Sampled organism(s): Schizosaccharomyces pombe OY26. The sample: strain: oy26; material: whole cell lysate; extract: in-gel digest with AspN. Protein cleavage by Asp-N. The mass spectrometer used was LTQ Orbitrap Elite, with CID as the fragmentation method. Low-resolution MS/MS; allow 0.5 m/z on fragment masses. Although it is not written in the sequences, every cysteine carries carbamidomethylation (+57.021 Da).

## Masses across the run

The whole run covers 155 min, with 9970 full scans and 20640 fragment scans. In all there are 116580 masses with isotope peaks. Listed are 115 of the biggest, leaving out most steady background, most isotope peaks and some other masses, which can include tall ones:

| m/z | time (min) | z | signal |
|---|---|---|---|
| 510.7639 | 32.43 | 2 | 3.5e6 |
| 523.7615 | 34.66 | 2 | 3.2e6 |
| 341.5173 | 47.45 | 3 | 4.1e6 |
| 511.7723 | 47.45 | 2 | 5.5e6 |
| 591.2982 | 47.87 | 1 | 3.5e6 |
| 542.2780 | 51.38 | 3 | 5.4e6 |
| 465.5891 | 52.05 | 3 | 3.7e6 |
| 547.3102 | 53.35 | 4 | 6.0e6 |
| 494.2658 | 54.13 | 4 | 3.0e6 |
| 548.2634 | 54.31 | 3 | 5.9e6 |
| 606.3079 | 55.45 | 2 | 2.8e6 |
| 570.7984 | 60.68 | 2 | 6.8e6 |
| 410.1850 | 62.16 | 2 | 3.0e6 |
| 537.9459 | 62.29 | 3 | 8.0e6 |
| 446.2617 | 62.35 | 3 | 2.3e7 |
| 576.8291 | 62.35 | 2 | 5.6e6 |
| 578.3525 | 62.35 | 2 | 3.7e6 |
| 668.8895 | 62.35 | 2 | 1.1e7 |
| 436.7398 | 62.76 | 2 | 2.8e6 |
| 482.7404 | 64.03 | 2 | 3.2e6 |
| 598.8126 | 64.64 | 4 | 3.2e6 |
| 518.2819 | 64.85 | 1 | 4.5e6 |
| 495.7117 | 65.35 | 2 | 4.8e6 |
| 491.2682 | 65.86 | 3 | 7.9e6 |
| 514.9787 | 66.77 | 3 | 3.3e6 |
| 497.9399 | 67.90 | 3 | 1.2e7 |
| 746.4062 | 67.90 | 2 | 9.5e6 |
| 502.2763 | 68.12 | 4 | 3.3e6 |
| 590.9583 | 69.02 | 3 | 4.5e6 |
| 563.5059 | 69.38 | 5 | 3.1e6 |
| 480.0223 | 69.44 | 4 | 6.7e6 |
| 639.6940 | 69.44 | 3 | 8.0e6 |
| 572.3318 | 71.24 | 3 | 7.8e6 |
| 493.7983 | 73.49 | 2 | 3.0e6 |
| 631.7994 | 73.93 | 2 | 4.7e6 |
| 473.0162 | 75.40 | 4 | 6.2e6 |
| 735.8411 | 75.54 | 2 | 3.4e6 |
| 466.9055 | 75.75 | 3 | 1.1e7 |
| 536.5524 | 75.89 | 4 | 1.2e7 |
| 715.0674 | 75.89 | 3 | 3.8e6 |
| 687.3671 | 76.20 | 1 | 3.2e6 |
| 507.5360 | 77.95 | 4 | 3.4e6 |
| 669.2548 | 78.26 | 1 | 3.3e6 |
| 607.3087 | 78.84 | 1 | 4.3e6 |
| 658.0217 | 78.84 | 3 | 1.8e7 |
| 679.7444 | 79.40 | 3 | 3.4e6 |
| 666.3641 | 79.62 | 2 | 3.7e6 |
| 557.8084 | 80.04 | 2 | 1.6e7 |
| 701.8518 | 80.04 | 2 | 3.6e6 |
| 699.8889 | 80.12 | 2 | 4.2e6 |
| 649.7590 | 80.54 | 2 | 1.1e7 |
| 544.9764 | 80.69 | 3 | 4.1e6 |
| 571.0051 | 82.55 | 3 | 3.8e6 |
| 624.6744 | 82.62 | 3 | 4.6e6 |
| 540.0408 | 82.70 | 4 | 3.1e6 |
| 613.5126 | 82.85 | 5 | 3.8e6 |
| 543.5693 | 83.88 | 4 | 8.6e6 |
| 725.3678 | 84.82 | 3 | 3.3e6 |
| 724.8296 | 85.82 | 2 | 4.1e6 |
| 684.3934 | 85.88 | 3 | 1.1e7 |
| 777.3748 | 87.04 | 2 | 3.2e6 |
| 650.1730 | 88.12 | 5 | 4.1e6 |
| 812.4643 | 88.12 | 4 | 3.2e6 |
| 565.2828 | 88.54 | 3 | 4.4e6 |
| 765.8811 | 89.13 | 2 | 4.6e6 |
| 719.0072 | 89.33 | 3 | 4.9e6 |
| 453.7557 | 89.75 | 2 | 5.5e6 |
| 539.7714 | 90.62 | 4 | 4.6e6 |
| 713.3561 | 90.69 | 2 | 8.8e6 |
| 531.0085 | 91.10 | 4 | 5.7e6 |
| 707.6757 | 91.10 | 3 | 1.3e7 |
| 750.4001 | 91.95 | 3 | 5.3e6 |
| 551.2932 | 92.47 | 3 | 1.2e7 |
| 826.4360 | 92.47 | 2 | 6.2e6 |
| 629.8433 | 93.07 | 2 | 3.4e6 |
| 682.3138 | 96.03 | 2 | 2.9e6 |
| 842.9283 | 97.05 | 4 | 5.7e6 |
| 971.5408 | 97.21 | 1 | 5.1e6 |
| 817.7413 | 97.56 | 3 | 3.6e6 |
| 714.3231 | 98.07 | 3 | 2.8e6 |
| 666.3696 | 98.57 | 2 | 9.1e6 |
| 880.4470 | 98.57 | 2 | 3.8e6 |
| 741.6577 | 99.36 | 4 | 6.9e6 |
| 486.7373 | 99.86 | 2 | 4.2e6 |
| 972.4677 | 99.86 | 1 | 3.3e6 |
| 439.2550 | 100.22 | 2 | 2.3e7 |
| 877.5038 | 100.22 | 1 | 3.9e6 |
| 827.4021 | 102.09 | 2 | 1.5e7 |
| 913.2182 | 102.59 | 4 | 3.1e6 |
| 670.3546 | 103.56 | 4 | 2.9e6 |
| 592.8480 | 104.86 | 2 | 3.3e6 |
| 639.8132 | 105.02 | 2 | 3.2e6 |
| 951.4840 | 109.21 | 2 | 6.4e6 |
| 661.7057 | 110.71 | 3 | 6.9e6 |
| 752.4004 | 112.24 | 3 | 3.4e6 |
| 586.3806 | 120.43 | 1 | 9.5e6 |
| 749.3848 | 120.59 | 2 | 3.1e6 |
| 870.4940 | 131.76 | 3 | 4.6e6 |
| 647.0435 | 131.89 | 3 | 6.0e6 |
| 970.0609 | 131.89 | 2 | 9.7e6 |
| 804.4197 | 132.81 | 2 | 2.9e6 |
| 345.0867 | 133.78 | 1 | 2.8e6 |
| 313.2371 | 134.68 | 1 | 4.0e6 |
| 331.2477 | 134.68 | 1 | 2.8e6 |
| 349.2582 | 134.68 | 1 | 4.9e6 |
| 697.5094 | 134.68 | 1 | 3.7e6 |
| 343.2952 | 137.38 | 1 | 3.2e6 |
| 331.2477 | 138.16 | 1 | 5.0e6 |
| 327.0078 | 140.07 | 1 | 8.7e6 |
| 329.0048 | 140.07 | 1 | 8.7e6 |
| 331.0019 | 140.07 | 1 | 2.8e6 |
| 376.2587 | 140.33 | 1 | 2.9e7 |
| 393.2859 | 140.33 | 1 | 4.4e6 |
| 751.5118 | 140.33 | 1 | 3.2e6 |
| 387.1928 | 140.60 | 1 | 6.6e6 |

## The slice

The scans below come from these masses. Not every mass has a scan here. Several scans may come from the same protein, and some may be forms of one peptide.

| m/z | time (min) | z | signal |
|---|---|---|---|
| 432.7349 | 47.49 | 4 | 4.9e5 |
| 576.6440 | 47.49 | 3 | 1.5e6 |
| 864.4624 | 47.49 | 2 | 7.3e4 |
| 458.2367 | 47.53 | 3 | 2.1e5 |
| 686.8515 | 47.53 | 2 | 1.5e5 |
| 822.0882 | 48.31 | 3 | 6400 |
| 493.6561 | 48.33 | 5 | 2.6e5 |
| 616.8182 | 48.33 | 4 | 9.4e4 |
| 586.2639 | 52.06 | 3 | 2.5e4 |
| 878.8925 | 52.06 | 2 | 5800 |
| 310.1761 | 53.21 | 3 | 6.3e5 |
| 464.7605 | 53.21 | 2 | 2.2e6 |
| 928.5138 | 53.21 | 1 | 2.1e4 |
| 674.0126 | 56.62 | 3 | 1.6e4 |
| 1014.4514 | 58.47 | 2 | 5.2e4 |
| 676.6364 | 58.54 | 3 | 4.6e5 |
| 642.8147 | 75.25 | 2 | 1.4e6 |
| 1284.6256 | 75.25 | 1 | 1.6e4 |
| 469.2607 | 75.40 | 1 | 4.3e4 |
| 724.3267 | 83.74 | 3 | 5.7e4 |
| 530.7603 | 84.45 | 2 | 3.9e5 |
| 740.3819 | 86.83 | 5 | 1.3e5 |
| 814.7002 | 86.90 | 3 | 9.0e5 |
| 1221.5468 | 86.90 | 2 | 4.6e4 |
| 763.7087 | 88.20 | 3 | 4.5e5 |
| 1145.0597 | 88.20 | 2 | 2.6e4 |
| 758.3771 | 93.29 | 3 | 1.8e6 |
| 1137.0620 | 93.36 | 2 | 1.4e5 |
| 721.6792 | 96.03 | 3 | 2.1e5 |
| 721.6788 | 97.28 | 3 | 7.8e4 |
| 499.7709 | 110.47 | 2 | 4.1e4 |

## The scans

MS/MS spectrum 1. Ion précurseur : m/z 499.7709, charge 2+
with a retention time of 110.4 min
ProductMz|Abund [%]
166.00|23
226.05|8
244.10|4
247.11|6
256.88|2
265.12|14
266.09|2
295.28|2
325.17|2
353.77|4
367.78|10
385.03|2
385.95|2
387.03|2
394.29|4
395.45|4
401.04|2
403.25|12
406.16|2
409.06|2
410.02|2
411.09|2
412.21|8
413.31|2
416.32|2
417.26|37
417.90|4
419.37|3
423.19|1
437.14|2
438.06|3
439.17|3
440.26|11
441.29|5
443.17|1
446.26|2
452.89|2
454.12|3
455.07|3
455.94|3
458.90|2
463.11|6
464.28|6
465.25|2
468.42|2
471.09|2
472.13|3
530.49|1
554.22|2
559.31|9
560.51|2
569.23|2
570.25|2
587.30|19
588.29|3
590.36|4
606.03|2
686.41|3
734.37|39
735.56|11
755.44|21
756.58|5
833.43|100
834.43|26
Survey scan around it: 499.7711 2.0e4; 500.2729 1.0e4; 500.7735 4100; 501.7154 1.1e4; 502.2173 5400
Candidates:
#1 DKPVFFVF | almost certain, 99%
Source protein: Fructose-bisphosphate aldolase (fba1, P36580)
Annotated peaks:
ion	m/z
y1	166.00
y2	265.12
y3	412.21
y4	559.31
y6	755.44
b2	244.10
b4	440.26
b5	587.30
b6	734.37
b6 2+	367.78
b7	833.43
b7 2+	417.26
y2-H2O	247.11
y3-H2O	394.29
b2-H2O	226.05
y3 13C	413.31
b4 13C	441.29
y4 13C	560.51
b5 13C	588.29
b6 13C	735.56
y6 13C	756.58
b7 13C	834.43

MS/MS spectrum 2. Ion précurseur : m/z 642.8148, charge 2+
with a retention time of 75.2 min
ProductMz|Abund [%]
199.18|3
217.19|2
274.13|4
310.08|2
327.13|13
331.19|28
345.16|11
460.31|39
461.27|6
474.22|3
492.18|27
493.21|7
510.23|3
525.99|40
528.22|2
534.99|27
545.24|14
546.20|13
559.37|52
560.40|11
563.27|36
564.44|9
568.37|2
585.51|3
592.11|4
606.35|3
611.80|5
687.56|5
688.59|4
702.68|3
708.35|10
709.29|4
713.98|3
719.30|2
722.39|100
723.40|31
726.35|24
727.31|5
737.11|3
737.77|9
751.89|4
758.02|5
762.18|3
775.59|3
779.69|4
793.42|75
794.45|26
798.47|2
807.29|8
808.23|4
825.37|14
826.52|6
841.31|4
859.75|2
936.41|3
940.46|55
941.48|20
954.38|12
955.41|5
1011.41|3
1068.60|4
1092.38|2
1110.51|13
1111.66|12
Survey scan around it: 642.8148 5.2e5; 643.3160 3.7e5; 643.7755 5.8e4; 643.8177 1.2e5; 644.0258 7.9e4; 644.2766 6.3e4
Candidates:
#1 DTQFAYVEGVR | almost certain, 99%
Source protein: Fructose-bisphosphate aldolase (fba1, P36580)
Annotated peaks:
ion	m/z
y2	274.13
y3	331.19
y4	460.31
y5	559.37
y6	722.39
y7	793.42
y8	940.46
y9	1068.60
y9 2+	534.99
b2	217.19
b3	345.16
b4	492.18
b5	563.27
b6	726.35
b7	825.37
b8	954.38
b9	1011.41
b10	1110.51
y9-H2O 2+	525.99
b2-H2O	199.18
b3-H2O	327.13
b4-H2O	474.22
b5-H2O	545.24
b6-H2O	708.35
b7-H2O	807.29
b8-H2O	936.41
y4 13C	461.27
b4 13C	493.21
y5 13C	560.40
b5 13C	564.44
y6 13C	723.40
b6 13C	727.31
y7 13C	794.45
b7-H2O 13C	808.23
b7 13C	826.52
y8 13C	941.48
b8 13C	955.41

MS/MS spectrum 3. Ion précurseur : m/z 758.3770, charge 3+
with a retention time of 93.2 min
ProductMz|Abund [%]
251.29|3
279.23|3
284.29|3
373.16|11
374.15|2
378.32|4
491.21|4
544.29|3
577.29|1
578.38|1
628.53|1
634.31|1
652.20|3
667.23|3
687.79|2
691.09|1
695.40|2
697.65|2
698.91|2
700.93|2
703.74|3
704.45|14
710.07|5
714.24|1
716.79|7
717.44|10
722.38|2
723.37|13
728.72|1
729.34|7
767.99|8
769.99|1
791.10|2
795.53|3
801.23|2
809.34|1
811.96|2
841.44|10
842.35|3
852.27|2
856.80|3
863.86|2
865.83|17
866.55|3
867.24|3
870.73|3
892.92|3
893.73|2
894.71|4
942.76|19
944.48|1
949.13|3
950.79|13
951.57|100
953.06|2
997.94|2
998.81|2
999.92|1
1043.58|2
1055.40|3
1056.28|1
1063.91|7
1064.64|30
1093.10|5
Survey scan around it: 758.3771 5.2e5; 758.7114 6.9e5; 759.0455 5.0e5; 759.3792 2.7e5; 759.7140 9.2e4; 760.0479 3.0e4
Candidates:
#1 DYVLKYKDYLMTPVGNPEGA | highly likely, 90%
Source protein: Fructose-bisphosphate aldolase (fba1, P36580)
Annotated peaks:
ion	m/z
y4	373.16
y6	544.29
y9	841.44
b2	279.23
b3	378.32
b4	491.21
b14 2+	865.83
b16 2+	950.79
y8-H2O	722.38
y8-NH3	723.37
a2	251.29
y4 13C	374.15
y9 13C	842.35

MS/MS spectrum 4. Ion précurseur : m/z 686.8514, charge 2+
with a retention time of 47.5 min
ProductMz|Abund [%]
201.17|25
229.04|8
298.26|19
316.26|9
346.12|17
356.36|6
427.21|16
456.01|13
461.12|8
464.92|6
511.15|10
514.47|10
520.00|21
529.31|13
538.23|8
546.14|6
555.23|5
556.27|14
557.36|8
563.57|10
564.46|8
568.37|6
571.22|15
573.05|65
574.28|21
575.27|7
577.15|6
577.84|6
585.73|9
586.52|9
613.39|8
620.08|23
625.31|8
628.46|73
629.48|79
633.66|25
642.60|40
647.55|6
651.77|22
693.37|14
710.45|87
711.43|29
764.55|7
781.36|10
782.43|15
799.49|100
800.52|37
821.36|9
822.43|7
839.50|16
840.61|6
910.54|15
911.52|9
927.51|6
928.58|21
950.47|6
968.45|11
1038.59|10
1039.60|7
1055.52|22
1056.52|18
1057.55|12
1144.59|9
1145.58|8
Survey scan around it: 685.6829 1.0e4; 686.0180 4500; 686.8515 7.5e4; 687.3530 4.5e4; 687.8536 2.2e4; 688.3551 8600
Candidates:
#1 DLSEEPKKENIA | almost certain, 99%
Source protein: Fructose-bisphosphate aldolase (fba1, P36580)
Annotated peaks:
ion	m/z
y7	799.49
y8	928.58
y8 2+	464.92
y9	1057.55
y10	1144.59
y10 2+	573.05
y11 2+	629.48
b2	229.04
b3	316.26
b8	927.51
b11 2+	642.60
b3-H2O	298.26
b4-H2O	427.21
b5-H2O	556.27
b7-H2O	781.36
b9-H2O	1038.59
a2	201.17
a5	546.14
b5 or y5	574.28
b7-NH3 or y7-NH3	782.43
y8-H2O or b8-NH3	910.54
y7 13C	800.52
y10 13C	1145.58

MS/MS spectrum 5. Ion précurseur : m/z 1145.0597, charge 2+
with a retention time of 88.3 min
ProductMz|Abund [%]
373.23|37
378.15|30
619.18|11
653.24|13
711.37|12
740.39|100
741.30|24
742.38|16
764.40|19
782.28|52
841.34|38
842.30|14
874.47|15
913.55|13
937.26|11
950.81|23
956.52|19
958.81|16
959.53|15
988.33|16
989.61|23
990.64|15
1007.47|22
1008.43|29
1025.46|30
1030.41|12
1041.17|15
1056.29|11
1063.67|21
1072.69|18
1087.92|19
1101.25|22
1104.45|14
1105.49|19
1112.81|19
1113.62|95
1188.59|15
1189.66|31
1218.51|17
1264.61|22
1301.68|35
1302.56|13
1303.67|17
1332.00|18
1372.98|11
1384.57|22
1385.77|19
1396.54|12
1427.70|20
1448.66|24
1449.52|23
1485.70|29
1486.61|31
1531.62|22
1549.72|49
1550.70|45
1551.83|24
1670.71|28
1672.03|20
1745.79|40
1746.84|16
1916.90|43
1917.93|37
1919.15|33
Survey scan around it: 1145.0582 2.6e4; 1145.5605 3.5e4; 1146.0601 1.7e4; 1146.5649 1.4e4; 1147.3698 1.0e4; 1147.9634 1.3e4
Relative to scan 3, this peptide measures about 16.00 Da heavier. The peaks in common include that scan's b3, y4 and y9.
Candidates:
#1 DYVLKYKDYLM(+15.99)TPVGNPEGA | almost certain, 99%
Source protein: Fructose-bisphosphate aldolase (fba1, P36580)
Annotated peaks:
ion	m/z
y4	373.23
y8	740.39
y9	841.34
y10	988.33
y12	1264.61
y15	1670.71
y17 2+	956.52
b3	378.15
b5	619.18
b6	782.28
b8	1025.46
b9	1188.59
b10	1301.68
b11	1448.66
b12	1549.72
b14	1745.79
b16	1916.90
b6-H2O	764.40
b8-H2O	1007.47
b8-NH3	1008.43
b12-H2O	1531.62
y8 13C	741.30
y9 13C	842.30
b10 13C	1302.56
b11 13C	1449.52
b12 13C	1550.70
b14 13C	1746.84
b16 13C	1917.93

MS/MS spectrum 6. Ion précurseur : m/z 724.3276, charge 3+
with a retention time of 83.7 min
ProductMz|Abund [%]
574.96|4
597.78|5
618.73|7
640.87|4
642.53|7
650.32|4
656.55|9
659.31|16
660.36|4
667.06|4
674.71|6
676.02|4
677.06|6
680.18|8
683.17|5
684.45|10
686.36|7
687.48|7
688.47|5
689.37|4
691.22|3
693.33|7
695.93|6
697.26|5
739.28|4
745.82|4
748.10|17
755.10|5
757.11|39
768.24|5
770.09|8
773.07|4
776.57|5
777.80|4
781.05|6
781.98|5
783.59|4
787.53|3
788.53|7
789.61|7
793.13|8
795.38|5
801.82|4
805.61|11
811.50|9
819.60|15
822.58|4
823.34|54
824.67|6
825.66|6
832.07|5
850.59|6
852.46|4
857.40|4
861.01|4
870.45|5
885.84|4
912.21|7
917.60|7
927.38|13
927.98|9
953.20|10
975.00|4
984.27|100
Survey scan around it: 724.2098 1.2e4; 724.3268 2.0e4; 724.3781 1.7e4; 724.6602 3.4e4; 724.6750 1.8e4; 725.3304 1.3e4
Candidates:
#1 DNSHVSHTELYTQPEDIW | highly likely, 90%
Source protein: Fructose-bisphosphate aldolase (fba1, P36580)
Annotated peaks:
ion	m/z
y5	659.31
b13 2+	757.11
b14 2+	805.61
b16 2+	927.38
b17 2+	984.27
b17 3+	656.55
b13-H2O 2+	748.10
y5 13C	660.36

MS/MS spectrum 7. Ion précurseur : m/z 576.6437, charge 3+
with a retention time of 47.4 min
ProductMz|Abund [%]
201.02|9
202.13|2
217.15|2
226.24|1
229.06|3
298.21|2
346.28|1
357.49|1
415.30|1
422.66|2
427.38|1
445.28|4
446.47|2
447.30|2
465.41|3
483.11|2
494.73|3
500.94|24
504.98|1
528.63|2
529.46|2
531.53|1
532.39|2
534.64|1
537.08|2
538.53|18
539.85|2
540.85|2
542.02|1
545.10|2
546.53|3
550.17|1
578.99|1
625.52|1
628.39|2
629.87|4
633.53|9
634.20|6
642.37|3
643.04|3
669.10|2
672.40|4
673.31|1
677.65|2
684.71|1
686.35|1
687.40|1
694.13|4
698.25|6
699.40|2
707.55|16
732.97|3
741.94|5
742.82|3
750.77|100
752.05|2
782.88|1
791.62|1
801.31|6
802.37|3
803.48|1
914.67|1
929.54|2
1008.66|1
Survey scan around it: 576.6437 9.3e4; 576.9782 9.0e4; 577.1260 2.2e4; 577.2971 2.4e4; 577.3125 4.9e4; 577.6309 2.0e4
Candidates:
#1 DLSEEPKKENIAQVK | almost certain, 99%
Source protein: Fructose-bisphosphate aldolase (fba1, P36580)
Annotated peaks:
ion	m/z
y6	672.40
y7	801.31
y8 2+	465.41
y13 2+	750.77
y13 3+	500.94
y14 3+	538.53
b2	229.06
b13-H2O 2+	732.97
a2	201.02
b11-H2O 2+ or y11-H2O 2+	633.53
y6 13C	673.31
y7 13C	802.37

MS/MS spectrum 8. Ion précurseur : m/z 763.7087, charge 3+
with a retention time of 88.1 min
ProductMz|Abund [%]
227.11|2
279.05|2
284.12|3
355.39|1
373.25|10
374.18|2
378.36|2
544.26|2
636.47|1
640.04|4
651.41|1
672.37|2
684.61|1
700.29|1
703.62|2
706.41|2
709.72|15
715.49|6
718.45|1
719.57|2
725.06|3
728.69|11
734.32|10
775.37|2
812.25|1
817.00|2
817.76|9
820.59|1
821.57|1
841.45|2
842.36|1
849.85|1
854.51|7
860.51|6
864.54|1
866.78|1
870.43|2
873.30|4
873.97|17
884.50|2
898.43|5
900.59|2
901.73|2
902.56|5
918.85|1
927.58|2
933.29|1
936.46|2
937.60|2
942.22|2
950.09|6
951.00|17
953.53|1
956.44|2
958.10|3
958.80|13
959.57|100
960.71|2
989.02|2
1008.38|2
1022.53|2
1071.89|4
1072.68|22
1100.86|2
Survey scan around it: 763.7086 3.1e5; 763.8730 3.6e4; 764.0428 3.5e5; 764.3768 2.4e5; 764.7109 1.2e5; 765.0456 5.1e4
Against scan 3, the neutral mass is about 16.00 Da heavier. Shared peaks include that scan's b2, y4, y6 and y9. Shifted by that mass, divided by the ion's charge: scan 3's b16 2+ to 958.80.
Candidates:
#1 DYVLKYKDYLM(+15.99)TPVGNPEGA | highly likely, 90%
Source protein: Fructose-bisphosphate aldolase (fba1, P36580)
Annotated peaks:
ion	m/z
y4	373.25
y6	544.26
y9	841.45
b2	279.05
b11 2+	725.06
b14 2+	873.30
b16 2+	958.80
b18 2+	1071.89
b19 3+	734.32
b16-H2O 2+	950.09
y4 13C	374.18
y9 13C	842.36

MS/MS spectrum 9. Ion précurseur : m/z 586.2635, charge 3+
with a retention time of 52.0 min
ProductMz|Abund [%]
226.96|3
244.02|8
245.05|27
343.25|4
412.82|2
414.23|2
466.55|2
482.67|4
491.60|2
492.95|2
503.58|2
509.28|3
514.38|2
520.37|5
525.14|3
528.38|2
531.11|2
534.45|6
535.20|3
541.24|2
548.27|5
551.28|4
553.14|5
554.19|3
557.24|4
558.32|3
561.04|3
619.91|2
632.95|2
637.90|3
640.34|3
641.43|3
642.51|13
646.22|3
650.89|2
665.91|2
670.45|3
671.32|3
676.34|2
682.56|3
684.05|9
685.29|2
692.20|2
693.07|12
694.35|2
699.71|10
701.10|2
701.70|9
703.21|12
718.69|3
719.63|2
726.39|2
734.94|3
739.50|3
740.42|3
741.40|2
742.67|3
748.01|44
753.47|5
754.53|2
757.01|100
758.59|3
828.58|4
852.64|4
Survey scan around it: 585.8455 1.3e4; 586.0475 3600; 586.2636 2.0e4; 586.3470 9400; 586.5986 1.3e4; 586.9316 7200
Candidates:
#1 DNSHVSHTELYTQPE | highly likely, 90%
Source protein: Fructose-bisphosphate aldolase (fba1, P36580)
Annotated peaks:
ion	m/z
y2	245.05
b5	553.14
b6	640.34
b11 2+	642.51
b12 2+	693.07
b13 2+	757.01
b12-H2O 2+	684.05
b13-H2O 2+	748.01

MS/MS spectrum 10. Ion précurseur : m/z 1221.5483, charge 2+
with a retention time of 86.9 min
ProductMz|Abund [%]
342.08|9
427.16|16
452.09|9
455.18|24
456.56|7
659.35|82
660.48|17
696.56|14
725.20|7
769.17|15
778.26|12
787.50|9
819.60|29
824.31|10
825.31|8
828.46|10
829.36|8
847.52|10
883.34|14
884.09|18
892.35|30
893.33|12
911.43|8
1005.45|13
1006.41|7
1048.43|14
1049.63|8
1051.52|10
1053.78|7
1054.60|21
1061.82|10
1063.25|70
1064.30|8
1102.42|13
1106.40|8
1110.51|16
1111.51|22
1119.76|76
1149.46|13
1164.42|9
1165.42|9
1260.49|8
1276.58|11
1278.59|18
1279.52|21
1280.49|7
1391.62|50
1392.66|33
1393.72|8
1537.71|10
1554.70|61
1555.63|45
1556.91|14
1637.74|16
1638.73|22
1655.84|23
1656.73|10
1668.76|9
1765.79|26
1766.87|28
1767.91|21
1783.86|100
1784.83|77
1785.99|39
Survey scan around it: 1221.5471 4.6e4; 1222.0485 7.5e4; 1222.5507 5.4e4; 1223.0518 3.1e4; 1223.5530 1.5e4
Against scan 6, the neutral mass is about 271.12 Da heavier. Recurring here: scan 6's y5. Shifted by that mass, divided by the ion's charge: scan 6's b16 2+ to 1063.25 (b19 2+ here), b17 2+ to 1119.76 (b20 2+ here).
Candidates:
#1 DGVDNSHVSHTELYTQPEDIW | almost certain, 99%
Source protein: Fructose-bisphosphate aldolase (fba1, P36580)
Annotated peaks:
ion	m/z
y5	659.35
y6	787.50
y8	1051.52
b7	725.20
b8	824.31
b9	911.43
b10	1048.43
b11	1149.46
b12	1278.59
b13	1391.62
b13 2+	696.56
b14	1554.70
b15	1655.84
b15 2+	828.46
b16	1783.86
b18 2+	1005.45
b19 2+	1063.25
b20 2+	1119.76
y10-NH3	1276.58
b12-H2O	1260.49
b14-NH3	1537.71
b15-H2O	1637.74
b15-NH3	1638.73
b16-H2O	1765.79
a9	883.34
y20 2+ or y9	1164.42
y5 13C	660.48
b10 13C	1049.63
b13 13C	1392.66
b14 13C	1555.63
b15 13C	1656.73
b16-H2O 13C	1766.87
b16 13C	1784.83

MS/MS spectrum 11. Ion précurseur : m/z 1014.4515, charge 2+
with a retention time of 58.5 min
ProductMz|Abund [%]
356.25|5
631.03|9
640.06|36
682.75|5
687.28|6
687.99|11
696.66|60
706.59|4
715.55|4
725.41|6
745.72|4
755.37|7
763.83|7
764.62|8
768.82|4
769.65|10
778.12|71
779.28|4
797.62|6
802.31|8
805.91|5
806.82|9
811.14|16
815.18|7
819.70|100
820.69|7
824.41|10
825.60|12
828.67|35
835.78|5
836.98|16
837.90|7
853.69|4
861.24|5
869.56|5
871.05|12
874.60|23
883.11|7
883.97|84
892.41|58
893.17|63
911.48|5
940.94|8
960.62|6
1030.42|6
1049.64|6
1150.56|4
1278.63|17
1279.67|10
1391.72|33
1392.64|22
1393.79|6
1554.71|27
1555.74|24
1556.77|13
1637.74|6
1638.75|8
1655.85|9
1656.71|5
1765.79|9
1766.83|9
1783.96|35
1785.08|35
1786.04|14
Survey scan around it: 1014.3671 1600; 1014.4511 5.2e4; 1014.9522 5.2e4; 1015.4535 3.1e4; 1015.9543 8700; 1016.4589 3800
Compared with scan 9, the neutral mass is about 271.12 Da heavier. Moved by the same mass, divided by the ion's charge: that scan's b5 to 824.41 (b8 here), b6 to 911.48 (b9 here), b11 2+ to 778.12 (b14 2+ here), b12 2+ to 828.67 (b15 2+ here), b13 2+ to 892.41 (b16 2+ here).
Candidates:
#1 DGVDNSHVSHTELYTQPE | almost certain, 99%
Source protein: Fructose-bisphosphate aldolase (fba1, P36580)
Annotated peaks:
ion	m/z
y13 2+	764.62
b7	725.41
b8	824.41
b9	911.48
b12	1278.63
b12 2+	640.06
b13	1391.72
b13 2+	696.66
b14	1554.71
b14 2+	778.12
b15	1655.85
b15 2+	828.67
b16	1783.96
b16 2+	892.41
y3-NH3	356.25
b10-H2O	1030.42
b12-H2O 2+	631.03
b15-H2O	1637.74
b15-NH3	1638.75
b16-H2O	1765.79
b12 13C	1279.67
b13 13C	1392.64
b14 13C	1555.74
b15 13C	1656.71
b16 13C	1785.08

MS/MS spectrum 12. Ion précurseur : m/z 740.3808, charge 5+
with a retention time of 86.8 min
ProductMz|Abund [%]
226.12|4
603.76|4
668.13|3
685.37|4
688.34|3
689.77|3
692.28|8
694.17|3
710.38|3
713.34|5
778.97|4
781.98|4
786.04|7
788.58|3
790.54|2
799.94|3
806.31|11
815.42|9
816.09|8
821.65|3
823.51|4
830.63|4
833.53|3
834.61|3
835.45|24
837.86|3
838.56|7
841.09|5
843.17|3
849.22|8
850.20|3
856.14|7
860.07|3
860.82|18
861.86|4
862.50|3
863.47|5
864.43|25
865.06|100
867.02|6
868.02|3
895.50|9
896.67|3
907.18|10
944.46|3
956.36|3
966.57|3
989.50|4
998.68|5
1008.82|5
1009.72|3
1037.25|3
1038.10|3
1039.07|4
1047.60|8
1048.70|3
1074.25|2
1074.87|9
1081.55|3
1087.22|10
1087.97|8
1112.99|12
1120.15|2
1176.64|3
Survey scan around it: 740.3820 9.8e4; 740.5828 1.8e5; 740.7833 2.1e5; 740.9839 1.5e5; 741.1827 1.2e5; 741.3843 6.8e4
Candidates:
#1 DKPVFFVFHGGSGSSVNEFRTGIKCGVVKVNIDT | highly likely, 90%
Source protein: Fructose-bisphosphate aldolase (fba1, P36580)
Annotated peaks:
ion	m/z
y7	788.58
y9	944.46
y19 2+	1074.87
y26 3+	907.18
y30 3+	1087.22
b7	833.53
b24 3+	865.06
b2-H2O	226.12
b7-H2O	815.42

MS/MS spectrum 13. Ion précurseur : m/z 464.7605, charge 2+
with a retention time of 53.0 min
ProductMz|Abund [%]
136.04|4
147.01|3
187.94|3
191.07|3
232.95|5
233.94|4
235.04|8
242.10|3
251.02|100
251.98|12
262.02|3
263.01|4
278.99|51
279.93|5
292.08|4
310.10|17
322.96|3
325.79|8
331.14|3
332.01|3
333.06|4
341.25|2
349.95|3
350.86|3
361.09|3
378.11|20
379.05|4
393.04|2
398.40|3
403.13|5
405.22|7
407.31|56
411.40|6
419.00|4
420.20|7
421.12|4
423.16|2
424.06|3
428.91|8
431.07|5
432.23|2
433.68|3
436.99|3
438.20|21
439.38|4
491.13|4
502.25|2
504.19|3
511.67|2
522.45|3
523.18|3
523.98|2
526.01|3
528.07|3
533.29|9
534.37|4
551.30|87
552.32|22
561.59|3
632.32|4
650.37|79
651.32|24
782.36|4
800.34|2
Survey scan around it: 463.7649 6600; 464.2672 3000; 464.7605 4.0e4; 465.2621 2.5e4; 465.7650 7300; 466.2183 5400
Relative to scan 3, the neutral mass is about 1344.60 Da lighter. The peaks in common include scan 3's b2, b3 and b4.
Candidates:
#1 DYVLKYK | almost certain, 99%
Source protein: Fructose-bisphosphate aldolase (fba1, P36580)
Annotated peaks:
ion	m/z
y1	147.01
y2	310.10
y3	438.20
y4	551.30
y5	650.37
y6 2+	407.31
b2	278.99
b3	378.11
b4	491.13
b6	782.36
y2-H2O	292.08
y3-H2O	420.20
y4-H2O	533.29
a2	251.02
immonium Y	136.04
b3 13C	379.05
y3 13C	439.38
y4-H2O 13C	534.37
y4 13C	552.32
y5 13C	651.32

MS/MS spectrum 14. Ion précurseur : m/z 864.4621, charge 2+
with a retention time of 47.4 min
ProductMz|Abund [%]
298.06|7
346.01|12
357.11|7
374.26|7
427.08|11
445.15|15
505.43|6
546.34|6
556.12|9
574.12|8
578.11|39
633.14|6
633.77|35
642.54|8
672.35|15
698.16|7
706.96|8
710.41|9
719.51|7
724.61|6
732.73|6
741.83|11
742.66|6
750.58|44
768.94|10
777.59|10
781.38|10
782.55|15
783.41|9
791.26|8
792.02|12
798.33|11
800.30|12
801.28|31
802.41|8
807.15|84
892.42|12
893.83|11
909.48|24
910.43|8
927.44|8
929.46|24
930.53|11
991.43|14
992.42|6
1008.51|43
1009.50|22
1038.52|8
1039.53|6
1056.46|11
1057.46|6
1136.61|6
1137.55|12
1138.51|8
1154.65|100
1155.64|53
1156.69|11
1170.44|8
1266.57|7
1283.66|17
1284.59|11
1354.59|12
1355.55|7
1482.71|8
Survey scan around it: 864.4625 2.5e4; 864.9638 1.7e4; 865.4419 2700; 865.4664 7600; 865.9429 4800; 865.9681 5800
The same neutral mass as scan 7, in a different charge state and at about the same time. The peaks in common include scan 7's y6, y7 and y13 2+.
Candidates:
#1 DLSEEPKKENIAQVK | almost certain, 99%
Source protein: Fructose-bisphosphate aldolase (fba1, P36580)
Annotated peaks:
ion	m/z
y3	374.26
y6	672.35
y7	801.28
y8	929.46
y10	1154.65
y10 2+	578.11
y11	1283.66
y12 2+	706.96
y13 2+	750.58
y14 2+	807.15
b5	574.12
b8	927.44
b9	1056.46
b10	1170.44
b12	1354.59
b13	1482.71
y3-NH3	357.11
y10-H2O	1136.61
y10-NH3	1137.55
b3-H2O	298.06
b4-H2O	427.08
b5-H2O	556.12
b7-H2O	781.38
b8-H2O	909.48
b9-H2O	1038.52
b4 or y4	445.15
y7 13C	802.41
y8 13C	930.53
b9 13C	1057.46
y10-NH3 13C	1138.51
y10 13C	1155.64
y11 13C	1284.59
b12 13C	1355.55

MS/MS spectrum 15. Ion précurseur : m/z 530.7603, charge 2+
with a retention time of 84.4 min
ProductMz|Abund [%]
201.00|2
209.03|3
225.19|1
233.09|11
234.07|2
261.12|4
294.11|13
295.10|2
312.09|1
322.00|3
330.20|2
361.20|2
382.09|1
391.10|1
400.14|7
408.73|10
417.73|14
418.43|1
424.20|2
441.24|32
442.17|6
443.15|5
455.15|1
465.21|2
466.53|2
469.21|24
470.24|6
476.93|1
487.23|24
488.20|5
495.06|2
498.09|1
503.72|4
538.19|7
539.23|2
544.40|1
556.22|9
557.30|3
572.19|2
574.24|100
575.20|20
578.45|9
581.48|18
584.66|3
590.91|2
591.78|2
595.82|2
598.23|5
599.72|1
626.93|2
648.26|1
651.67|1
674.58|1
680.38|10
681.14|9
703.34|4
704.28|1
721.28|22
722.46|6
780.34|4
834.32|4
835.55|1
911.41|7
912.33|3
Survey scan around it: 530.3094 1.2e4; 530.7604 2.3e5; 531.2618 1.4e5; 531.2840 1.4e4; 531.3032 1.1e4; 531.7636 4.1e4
Candidates:
#1 EPLFSSHML | almost certain, 99%
Source protein: Fructose-bisphosphate aldolase (fba1, P36580)
Annotated peaks:
ion	m/z
y3	400.14
y5	574.24
y6	721.28
y7	834.32
y7 2+	417.73
y6-H2O	703.34
y7-H2O 2+	408.73
b2-H2O	209.03
b7-H2O	780.34
b8-H2O	911.41
b4-H2O or y4-H2O	469.21
y4 or b4	487.23
b5-H2O or y5-H2O	556.22
y5 13C	575.20
y6-H2O 13C	704.28
y6 13C	722.46
b8-H2O 13C	912.33

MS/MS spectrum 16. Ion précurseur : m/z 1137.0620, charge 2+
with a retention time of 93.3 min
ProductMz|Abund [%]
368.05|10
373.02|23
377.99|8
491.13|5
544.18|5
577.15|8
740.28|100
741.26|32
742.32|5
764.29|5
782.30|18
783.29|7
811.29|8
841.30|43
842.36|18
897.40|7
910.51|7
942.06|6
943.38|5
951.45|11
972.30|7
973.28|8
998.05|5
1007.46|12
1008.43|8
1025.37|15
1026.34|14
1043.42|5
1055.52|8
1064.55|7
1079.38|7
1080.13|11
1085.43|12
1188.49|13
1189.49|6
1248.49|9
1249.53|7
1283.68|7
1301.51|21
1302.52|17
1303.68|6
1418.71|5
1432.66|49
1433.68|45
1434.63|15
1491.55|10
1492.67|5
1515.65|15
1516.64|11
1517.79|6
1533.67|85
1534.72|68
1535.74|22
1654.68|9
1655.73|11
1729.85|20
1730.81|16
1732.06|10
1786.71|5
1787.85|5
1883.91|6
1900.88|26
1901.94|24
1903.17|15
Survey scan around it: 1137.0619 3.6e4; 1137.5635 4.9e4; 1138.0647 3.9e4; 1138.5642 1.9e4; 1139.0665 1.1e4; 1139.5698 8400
The same neutral mass as scan 3, in a different charge state and at about the same time. The peaks in common include scan 3's b3, b4, y4, y6 and y9.
Candidates:
#1 DYVLKYKDYLMTPVGNPEGA | almost certain, 99%
Source protein: Fructose-bisphosphate aldolase (fba1, P36580)
Annotated peaks:
ion	m/z
y4	373.02
y6	544.18
y8	740.28
y9	841.30
y10	972.30
y11	1085.43
y12	1248.49
y14	1491.55
y15	1654.68
y18 2+	998.05
y19 2+	1079.38
b3	377.99
b4	491.13
b6	782.30
b7	910.51
b8	1025.37
b9	1188.49
b10	1301.51
b11	1432.66
b12	1533.67
b14	1729.85
b15	1786.71
b16	1900.88
b6-H2O	764.29
b8-H2O	1007.46
b10-H2O	1283.68
b12-H2O	1515.65
b16-NH3	1883.91
y8 13C	741.26
b6 13C	783.29
y9 13C	842.36
b9 13C	1189.49
y12 13C	1249.53
b10 13C	1302.52
b11 13C	1433.68
y14 13C	1492.67
b12 13C	1534.72
y15 13C	1655.73
b14 13C	1730.81
b15 13C	1787.85
b16 13C	1901.94

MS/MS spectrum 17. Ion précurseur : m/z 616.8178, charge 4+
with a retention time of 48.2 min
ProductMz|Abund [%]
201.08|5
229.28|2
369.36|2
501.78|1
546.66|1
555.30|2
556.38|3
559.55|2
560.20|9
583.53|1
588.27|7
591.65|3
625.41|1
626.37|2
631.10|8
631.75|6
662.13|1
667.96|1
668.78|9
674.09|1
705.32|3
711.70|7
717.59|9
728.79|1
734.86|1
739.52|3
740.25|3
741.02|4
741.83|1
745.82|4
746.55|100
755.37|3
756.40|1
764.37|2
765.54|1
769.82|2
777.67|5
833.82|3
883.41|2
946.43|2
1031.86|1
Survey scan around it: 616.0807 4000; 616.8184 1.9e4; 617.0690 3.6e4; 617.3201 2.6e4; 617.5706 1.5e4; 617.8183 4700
Compared with scan 7, this peptide measures about 736.33 Da heavier. Shared peaks include that scan's b2. Moved by the same mass, divided by the ion's charge: that scan's y8 2+ to 833.82 (y13 2+ here), y13 3+ to 746.55 (y18 3+ here).
Candidates:
#1 DLSEEPKKENIAQVKEYCKR | almost certain, 99%
Source protein: Fructose-bisphosphate aldolase (fba1, P36580)
Annotated peaks:
ion	m/z
y5	755.37
y9 2+	591.65
y12 2+	769.82
y13 2+	833.82
y15 2+	946.43
y18 3+	746.55
b2	229.28
a2	201.08
y5 13C	756.40

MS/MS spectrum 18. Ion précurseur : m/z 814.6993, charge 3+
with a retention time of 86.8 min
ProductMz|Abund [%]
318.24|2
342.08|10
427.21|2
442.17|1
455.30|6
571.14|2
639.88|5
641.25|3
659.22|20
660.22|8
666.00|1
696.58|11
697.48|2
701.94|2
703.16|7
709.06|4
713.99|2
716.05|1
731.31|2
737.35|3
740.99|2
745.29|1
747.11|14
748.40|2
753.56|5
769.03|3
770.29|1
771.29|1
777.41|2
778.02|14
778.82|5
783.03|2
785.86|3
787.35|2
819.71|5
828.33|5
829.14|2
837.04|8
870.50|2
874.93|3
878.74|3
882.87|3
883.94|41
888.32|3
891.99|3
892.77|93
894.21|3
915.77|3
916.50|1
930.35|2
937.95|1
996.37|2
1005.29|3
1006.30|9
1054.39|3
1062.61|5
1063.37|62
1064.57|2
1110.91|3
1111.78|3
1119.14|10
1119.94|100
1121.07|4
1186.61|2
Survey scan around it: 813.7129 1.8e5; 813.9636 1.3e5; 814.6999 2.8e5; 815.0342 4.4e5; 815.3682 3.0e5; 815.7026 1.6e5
The same neutral mass as scan 10, at another charge and at about the same time. Recurring here: that scan's b13 2+, b15 2+, b19 2+, b20 2+ and y5.
Candidates:
#1 DGVDNSHVSHTELYTQPEDIW | highly likely, 90%
Source protein: Fructose-bisphosphate aldolase (fba1, P36580)
Annotated peaks:
ion	m/z
y5	659.22
y7	888.32
b12 2+	639.88
b13 2+	696.58
b14 2+	778.02
b15 2+	828.33
b16 2+	892.77
b19 2+	1063.37
b20 2+	1119.94
b20 3+	747.11
y5-H2O	641.25
y5 13C	660.22

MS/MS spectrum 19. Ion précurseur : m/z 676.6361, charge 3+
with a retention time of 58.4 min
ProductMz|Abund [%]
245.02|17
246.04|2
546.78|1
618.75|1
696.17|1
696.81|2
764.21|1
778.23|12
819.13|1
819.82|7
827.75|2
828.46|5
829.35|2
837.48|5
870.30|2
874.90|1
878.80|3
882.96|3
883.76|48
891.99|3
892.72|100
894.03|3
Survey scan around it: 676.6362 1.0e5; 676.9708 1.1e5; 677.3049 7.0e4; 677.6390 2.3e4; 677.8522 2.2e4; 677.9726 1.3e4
The same neutral mass as scan 11, at another charge and at about the same time. The peaks in common include scan 11's b14 2+, b15 2+ and b16 2+.
Candidates:
#1 DGVDNSHVSHTELYTQPE | highly likely, 90%
Source protein: Fructose-bisphosphate aldolase (fba1, P36580)
Annotated peaks:
ion	m/z
y2	245.02
y15 2+	878.80
b14 2+	778.23
b15 2+	828.46
b16 2+	892.72
b16-H2O 2+ or b16-NH3 2+	883.76

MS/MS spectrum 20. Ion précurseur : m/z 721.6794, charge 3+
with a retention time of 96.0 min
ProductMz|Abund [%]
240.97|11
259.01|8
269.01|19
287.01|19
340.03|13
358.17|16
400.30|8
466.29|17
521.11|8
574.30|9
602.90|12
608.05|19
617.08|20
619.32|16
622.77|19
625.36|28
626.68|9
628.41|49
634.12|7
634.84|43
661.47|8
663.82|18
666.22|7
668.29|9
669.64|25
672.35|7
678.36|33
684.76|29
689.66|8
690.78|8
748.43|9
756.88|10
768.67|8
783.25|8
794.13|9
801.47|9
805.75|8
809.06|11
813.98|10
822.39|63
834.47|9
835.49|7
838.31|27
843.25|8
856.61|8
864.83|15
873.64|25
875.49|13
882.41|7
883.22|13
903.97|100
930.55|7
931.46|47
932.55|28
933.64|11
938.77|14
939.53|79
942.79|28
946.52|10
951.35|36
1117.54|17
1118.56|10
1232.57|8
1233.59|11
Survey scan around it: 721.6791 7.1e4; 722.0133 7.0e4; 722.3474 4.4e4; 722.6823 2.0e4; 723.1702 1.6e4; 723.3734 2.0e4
Relative to scan 15, the neutral mass is about 1102.51 Da heavier. Recurring here: that scan's y3, y5 and y7.
Candidates:
#1 (+42.01)-DEAYFKIHGEPLFSSHML | more likely than not, 80%
Source protein: Fructose-bisphosphate aldolase (fba1, P36580), if the peptide is right
Annotated peaks:
ion	m/z
y3	400.30
y5	574.30
y7	834.47
y8	931.46
y8 2+	466.29
y10	1117.54
y12 2+	684.76
y13 2+	748.43
y14 2+	822.39
y15 3+	602.90
y17 3+	669.64
b2	287.01
b3	358.17
b4	521.11
b5	668.29
b10	1232.57
b10 2+	617.08
b15 2+	882.41
b16 2+	951.35
b17 3+	678.36
b2-H2O	269.01
b3-H2O	340.03
b15-H2O 2+	873.64
a2	259.01
y8 13C	932.55
y10 13C	1118.56

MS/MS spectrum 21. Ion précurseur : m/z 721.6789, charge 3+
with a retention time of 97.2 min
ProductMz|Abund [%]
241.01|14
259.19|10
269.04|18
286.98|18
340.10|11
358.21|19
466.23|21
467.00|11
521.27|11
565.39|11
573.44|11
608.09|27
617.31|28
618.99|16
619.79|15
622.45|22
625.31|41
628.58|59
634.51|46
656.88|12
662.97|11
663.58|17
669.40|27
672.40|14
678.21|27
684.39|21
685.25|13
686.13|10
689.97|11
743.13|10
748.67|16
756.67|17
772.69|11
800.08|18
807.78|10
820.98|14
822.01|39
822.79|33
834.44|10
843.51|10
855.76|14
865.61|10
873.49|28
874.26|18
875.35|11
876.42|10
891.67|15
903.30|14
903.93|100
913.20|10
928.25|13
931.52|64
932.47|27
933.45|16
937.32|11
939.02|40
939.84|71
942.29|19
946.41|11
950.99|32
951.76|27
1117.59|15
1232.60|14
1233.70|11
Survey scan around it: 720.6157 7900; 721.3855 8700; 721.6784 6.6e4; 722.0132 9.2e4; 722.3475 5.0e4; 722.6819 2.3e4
Candidates:
#1 (+42.01)-DEAYFKIHGEPLFSSHML | more likely than not, 75%
Source protein: Fructose-bisphosphate aldolase (fba1, P36580), if the peptide is right
Annotated peaks:
ion	m/z
y7	834.44
y8	931.52
y8 2+	466.23
y10	1117.59
y12 2+	684.39
y13 2+	748.67
y14 2+	822.01
y15 2+	903.93
y16 2+	939.02
b2	286.98
b3	358.21
b4	521.27
b10	1232.60
b16 2+	950.99
b16 3+	634.51
b17 3+	678.21
b2-H2O	269.04
b3-H2O	340.10
b15-H2O 2+	873.49
y8 13C	932.47
b10 13C	1233.70

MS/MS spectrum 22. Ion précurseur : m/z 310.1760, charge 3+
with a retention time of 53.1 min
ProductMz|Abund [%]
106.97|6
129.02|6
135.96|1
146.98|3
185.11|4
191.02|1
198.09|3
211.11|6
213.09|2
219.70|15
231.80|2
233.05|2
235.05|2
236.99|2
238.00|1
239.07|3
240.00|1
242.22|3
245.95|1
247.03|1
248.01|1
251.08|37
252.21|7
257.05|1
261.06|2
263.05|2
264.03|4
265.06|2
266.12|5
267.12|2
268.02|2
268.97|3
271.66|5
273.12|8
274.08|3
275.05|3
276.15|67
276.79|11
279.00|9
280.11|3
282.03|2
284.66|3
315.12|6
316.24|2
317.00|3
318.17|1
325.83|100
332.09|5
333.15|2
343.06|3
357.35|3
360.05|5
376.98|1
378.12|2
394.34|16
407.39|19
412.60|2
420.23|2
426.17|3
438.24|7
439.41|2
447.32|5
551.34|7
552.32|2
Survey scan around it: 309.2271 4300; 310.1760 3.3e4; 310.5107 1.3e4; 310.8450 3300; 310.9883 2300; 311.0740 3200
Same neutral mass as scan 13, in a different charge state and at about the same time. The peaks in common include that scan's b2, b3, y3, y4 and y6 2+.
Candidates:
#1 DYVLKYK | almost certain, 98%
Source protein: Fructose-bisphosphate aldolase (fba1, P36580)
Annotated peaks:
ion	m/z
y3	438.24
y3 2+	219.70
y4	551.34
y4 2+	276.15
y5 2+	325.83
y6 2+	407.39
b2	279.00
b3	378.12
a2	251.08
y3 13C	439.41
y4 13C	552.32

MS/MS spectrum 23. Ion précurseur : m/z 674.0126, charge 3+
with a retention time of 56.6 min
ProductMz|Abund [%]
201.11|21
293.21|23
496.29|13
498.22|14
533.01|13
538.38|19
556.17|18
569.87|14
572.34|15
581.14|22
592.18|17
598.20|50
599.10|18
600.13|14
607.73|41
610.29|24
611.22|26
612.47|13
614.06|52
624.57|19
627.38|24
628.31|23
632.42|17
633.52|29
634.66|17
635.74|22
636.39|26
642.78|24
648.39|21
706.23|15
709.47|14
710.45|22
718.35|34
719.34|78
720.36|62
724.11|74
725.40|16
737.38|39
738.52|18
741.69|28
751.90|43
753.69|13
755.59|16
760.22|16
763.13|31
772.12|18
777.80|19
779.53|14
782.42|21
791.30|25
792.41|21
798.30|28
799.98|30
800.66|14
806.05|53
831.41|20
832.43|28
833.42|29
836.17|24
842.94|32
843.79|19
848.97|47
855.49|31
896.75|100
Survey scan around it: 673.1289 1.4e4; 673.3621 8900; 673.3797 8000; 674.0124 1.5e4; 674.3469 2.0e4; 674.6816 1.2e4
Candidates:
#1 DLSEEPKKENIAQVKEY | highly likely, 90%
Source protein: Fructose-bisphosphate aldolase (fba1, P36580)
Annotated peaks:
ion	m/z
y4	538.38
y6	737.38
y12 2+	724.11
y15 2+	896.75
y15 3+	598.20
b15 2+	855.49
y7-H2O	832.43
y7-NH3	833.42
b5-H2O	556.17
a2	201.11
b7-NH3 or b14-H2O 2+	782.42
y6 13C	738.52

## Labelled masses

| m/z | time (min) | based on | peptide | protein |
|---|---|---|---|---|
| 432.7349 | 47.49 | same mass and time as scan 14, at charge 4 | DLSEEPKKENIAQVK | fba1 |
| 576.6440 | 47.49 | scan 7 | DLSEEPKKENIAQVK | fba1 |
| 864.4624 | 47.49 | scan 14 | DLSEEPKKENIAQVK | fba1 |
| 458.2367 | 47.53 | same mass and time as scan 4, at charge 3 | DLSEEPKKENIA | fba1 |
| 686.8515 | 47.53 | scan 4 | DLSEEPKKENIA | fba1 |
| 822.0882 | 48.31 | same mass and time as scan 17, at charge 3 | DLSEEPKKENIAQVKEYCKR | fba1 |
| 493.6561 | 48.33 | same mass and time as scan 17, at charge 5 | DLSEEPKKENIAQVKEYCKR | fba1 |
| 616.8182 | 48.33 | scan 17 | DLSEEPKKENIAQVKEYCKR | fba1 |
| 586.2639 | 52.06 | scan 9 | DNSHVSHTELYTQPE | fba1 |
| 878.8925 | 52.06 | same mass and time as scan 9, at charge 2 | DNSHVSHTELYTQPE | fba1 |
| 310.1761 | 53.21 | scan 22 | DYVLKYK | fba1 |
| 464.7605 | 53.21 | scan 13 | DYVLKYK | fba1 |
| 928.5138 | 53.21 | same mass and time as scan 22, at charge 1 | DYVLKYK | fba1 |
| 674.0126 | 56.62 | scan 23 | DLSEEPKKENIAQVKEY | fba1 |
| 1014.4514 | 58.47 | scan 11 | DGVDNSHVSHTELYTQPE | fba1 |
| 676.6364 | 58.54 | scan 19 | DGVDNSHVSHTELYTQPE | fba1 |
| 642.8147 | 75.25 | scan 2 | DTQFAYVEGVR | fba1 |
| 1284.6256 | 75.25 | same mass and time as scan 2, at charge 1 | DTQFAYVEGVR | fba1 |
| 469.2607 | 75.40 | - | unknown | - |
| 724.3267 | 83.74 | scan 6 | DNSHVSHTELYTQPEDIW | fba1 |
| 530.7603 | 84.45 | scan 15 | EPLFSSHML | fba1 |
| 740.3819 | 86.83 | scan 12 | DKPVFFVFHGGSGSSVNEFRTGIKCGVVKVNIDT | fba1 |
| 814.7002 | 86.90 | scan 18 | DGVDNSHVSHTELYTQPEDIW | fba1 |
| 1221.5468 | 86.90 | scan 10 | DGVDNSHVSHTELYTQPEDIW | fba1 |
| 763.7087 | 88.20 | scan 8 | DYVLKYKDYLM(+15.99)TPVGNPEGA | fba1 |
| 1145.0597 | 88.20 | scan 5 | DYVLKYKDYLM(+15.99)TPVGNPEGA | fba1 |
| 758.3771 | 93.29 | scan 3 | DYVLKYKDYLMTPVGNPEGA | fba1 |
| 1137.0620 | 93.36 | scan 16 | DYVLKYKDYLMTPVGNPEGA | fba1 |
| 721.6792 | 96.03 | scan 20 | (+42.01)-DEAYFKIHGEPLFSSHML (uncertain) | fba1, if the peptide is right |
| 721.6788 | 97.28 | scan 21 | (+42.01)-DEAYFKIHGEPLFSSHML (uncertain) | fba1, if the peptide is right |
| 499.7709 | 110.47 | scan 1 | DKPVFFVF | fba1 |

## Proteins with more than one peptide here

- Scans 1, 2, 3, 4, 5, 6, 7, 8, 9, 10, 11, 12, 13, 14, 15, 16, 17, 18, 19, 22 and 23: 14 peptides of Fructose-bisphosphate aldolase (fba1, P36580). These scans cover residues 134-162, 182-202 and 256-320 of its 358 residues. Scans 20 and 21 may belong here too.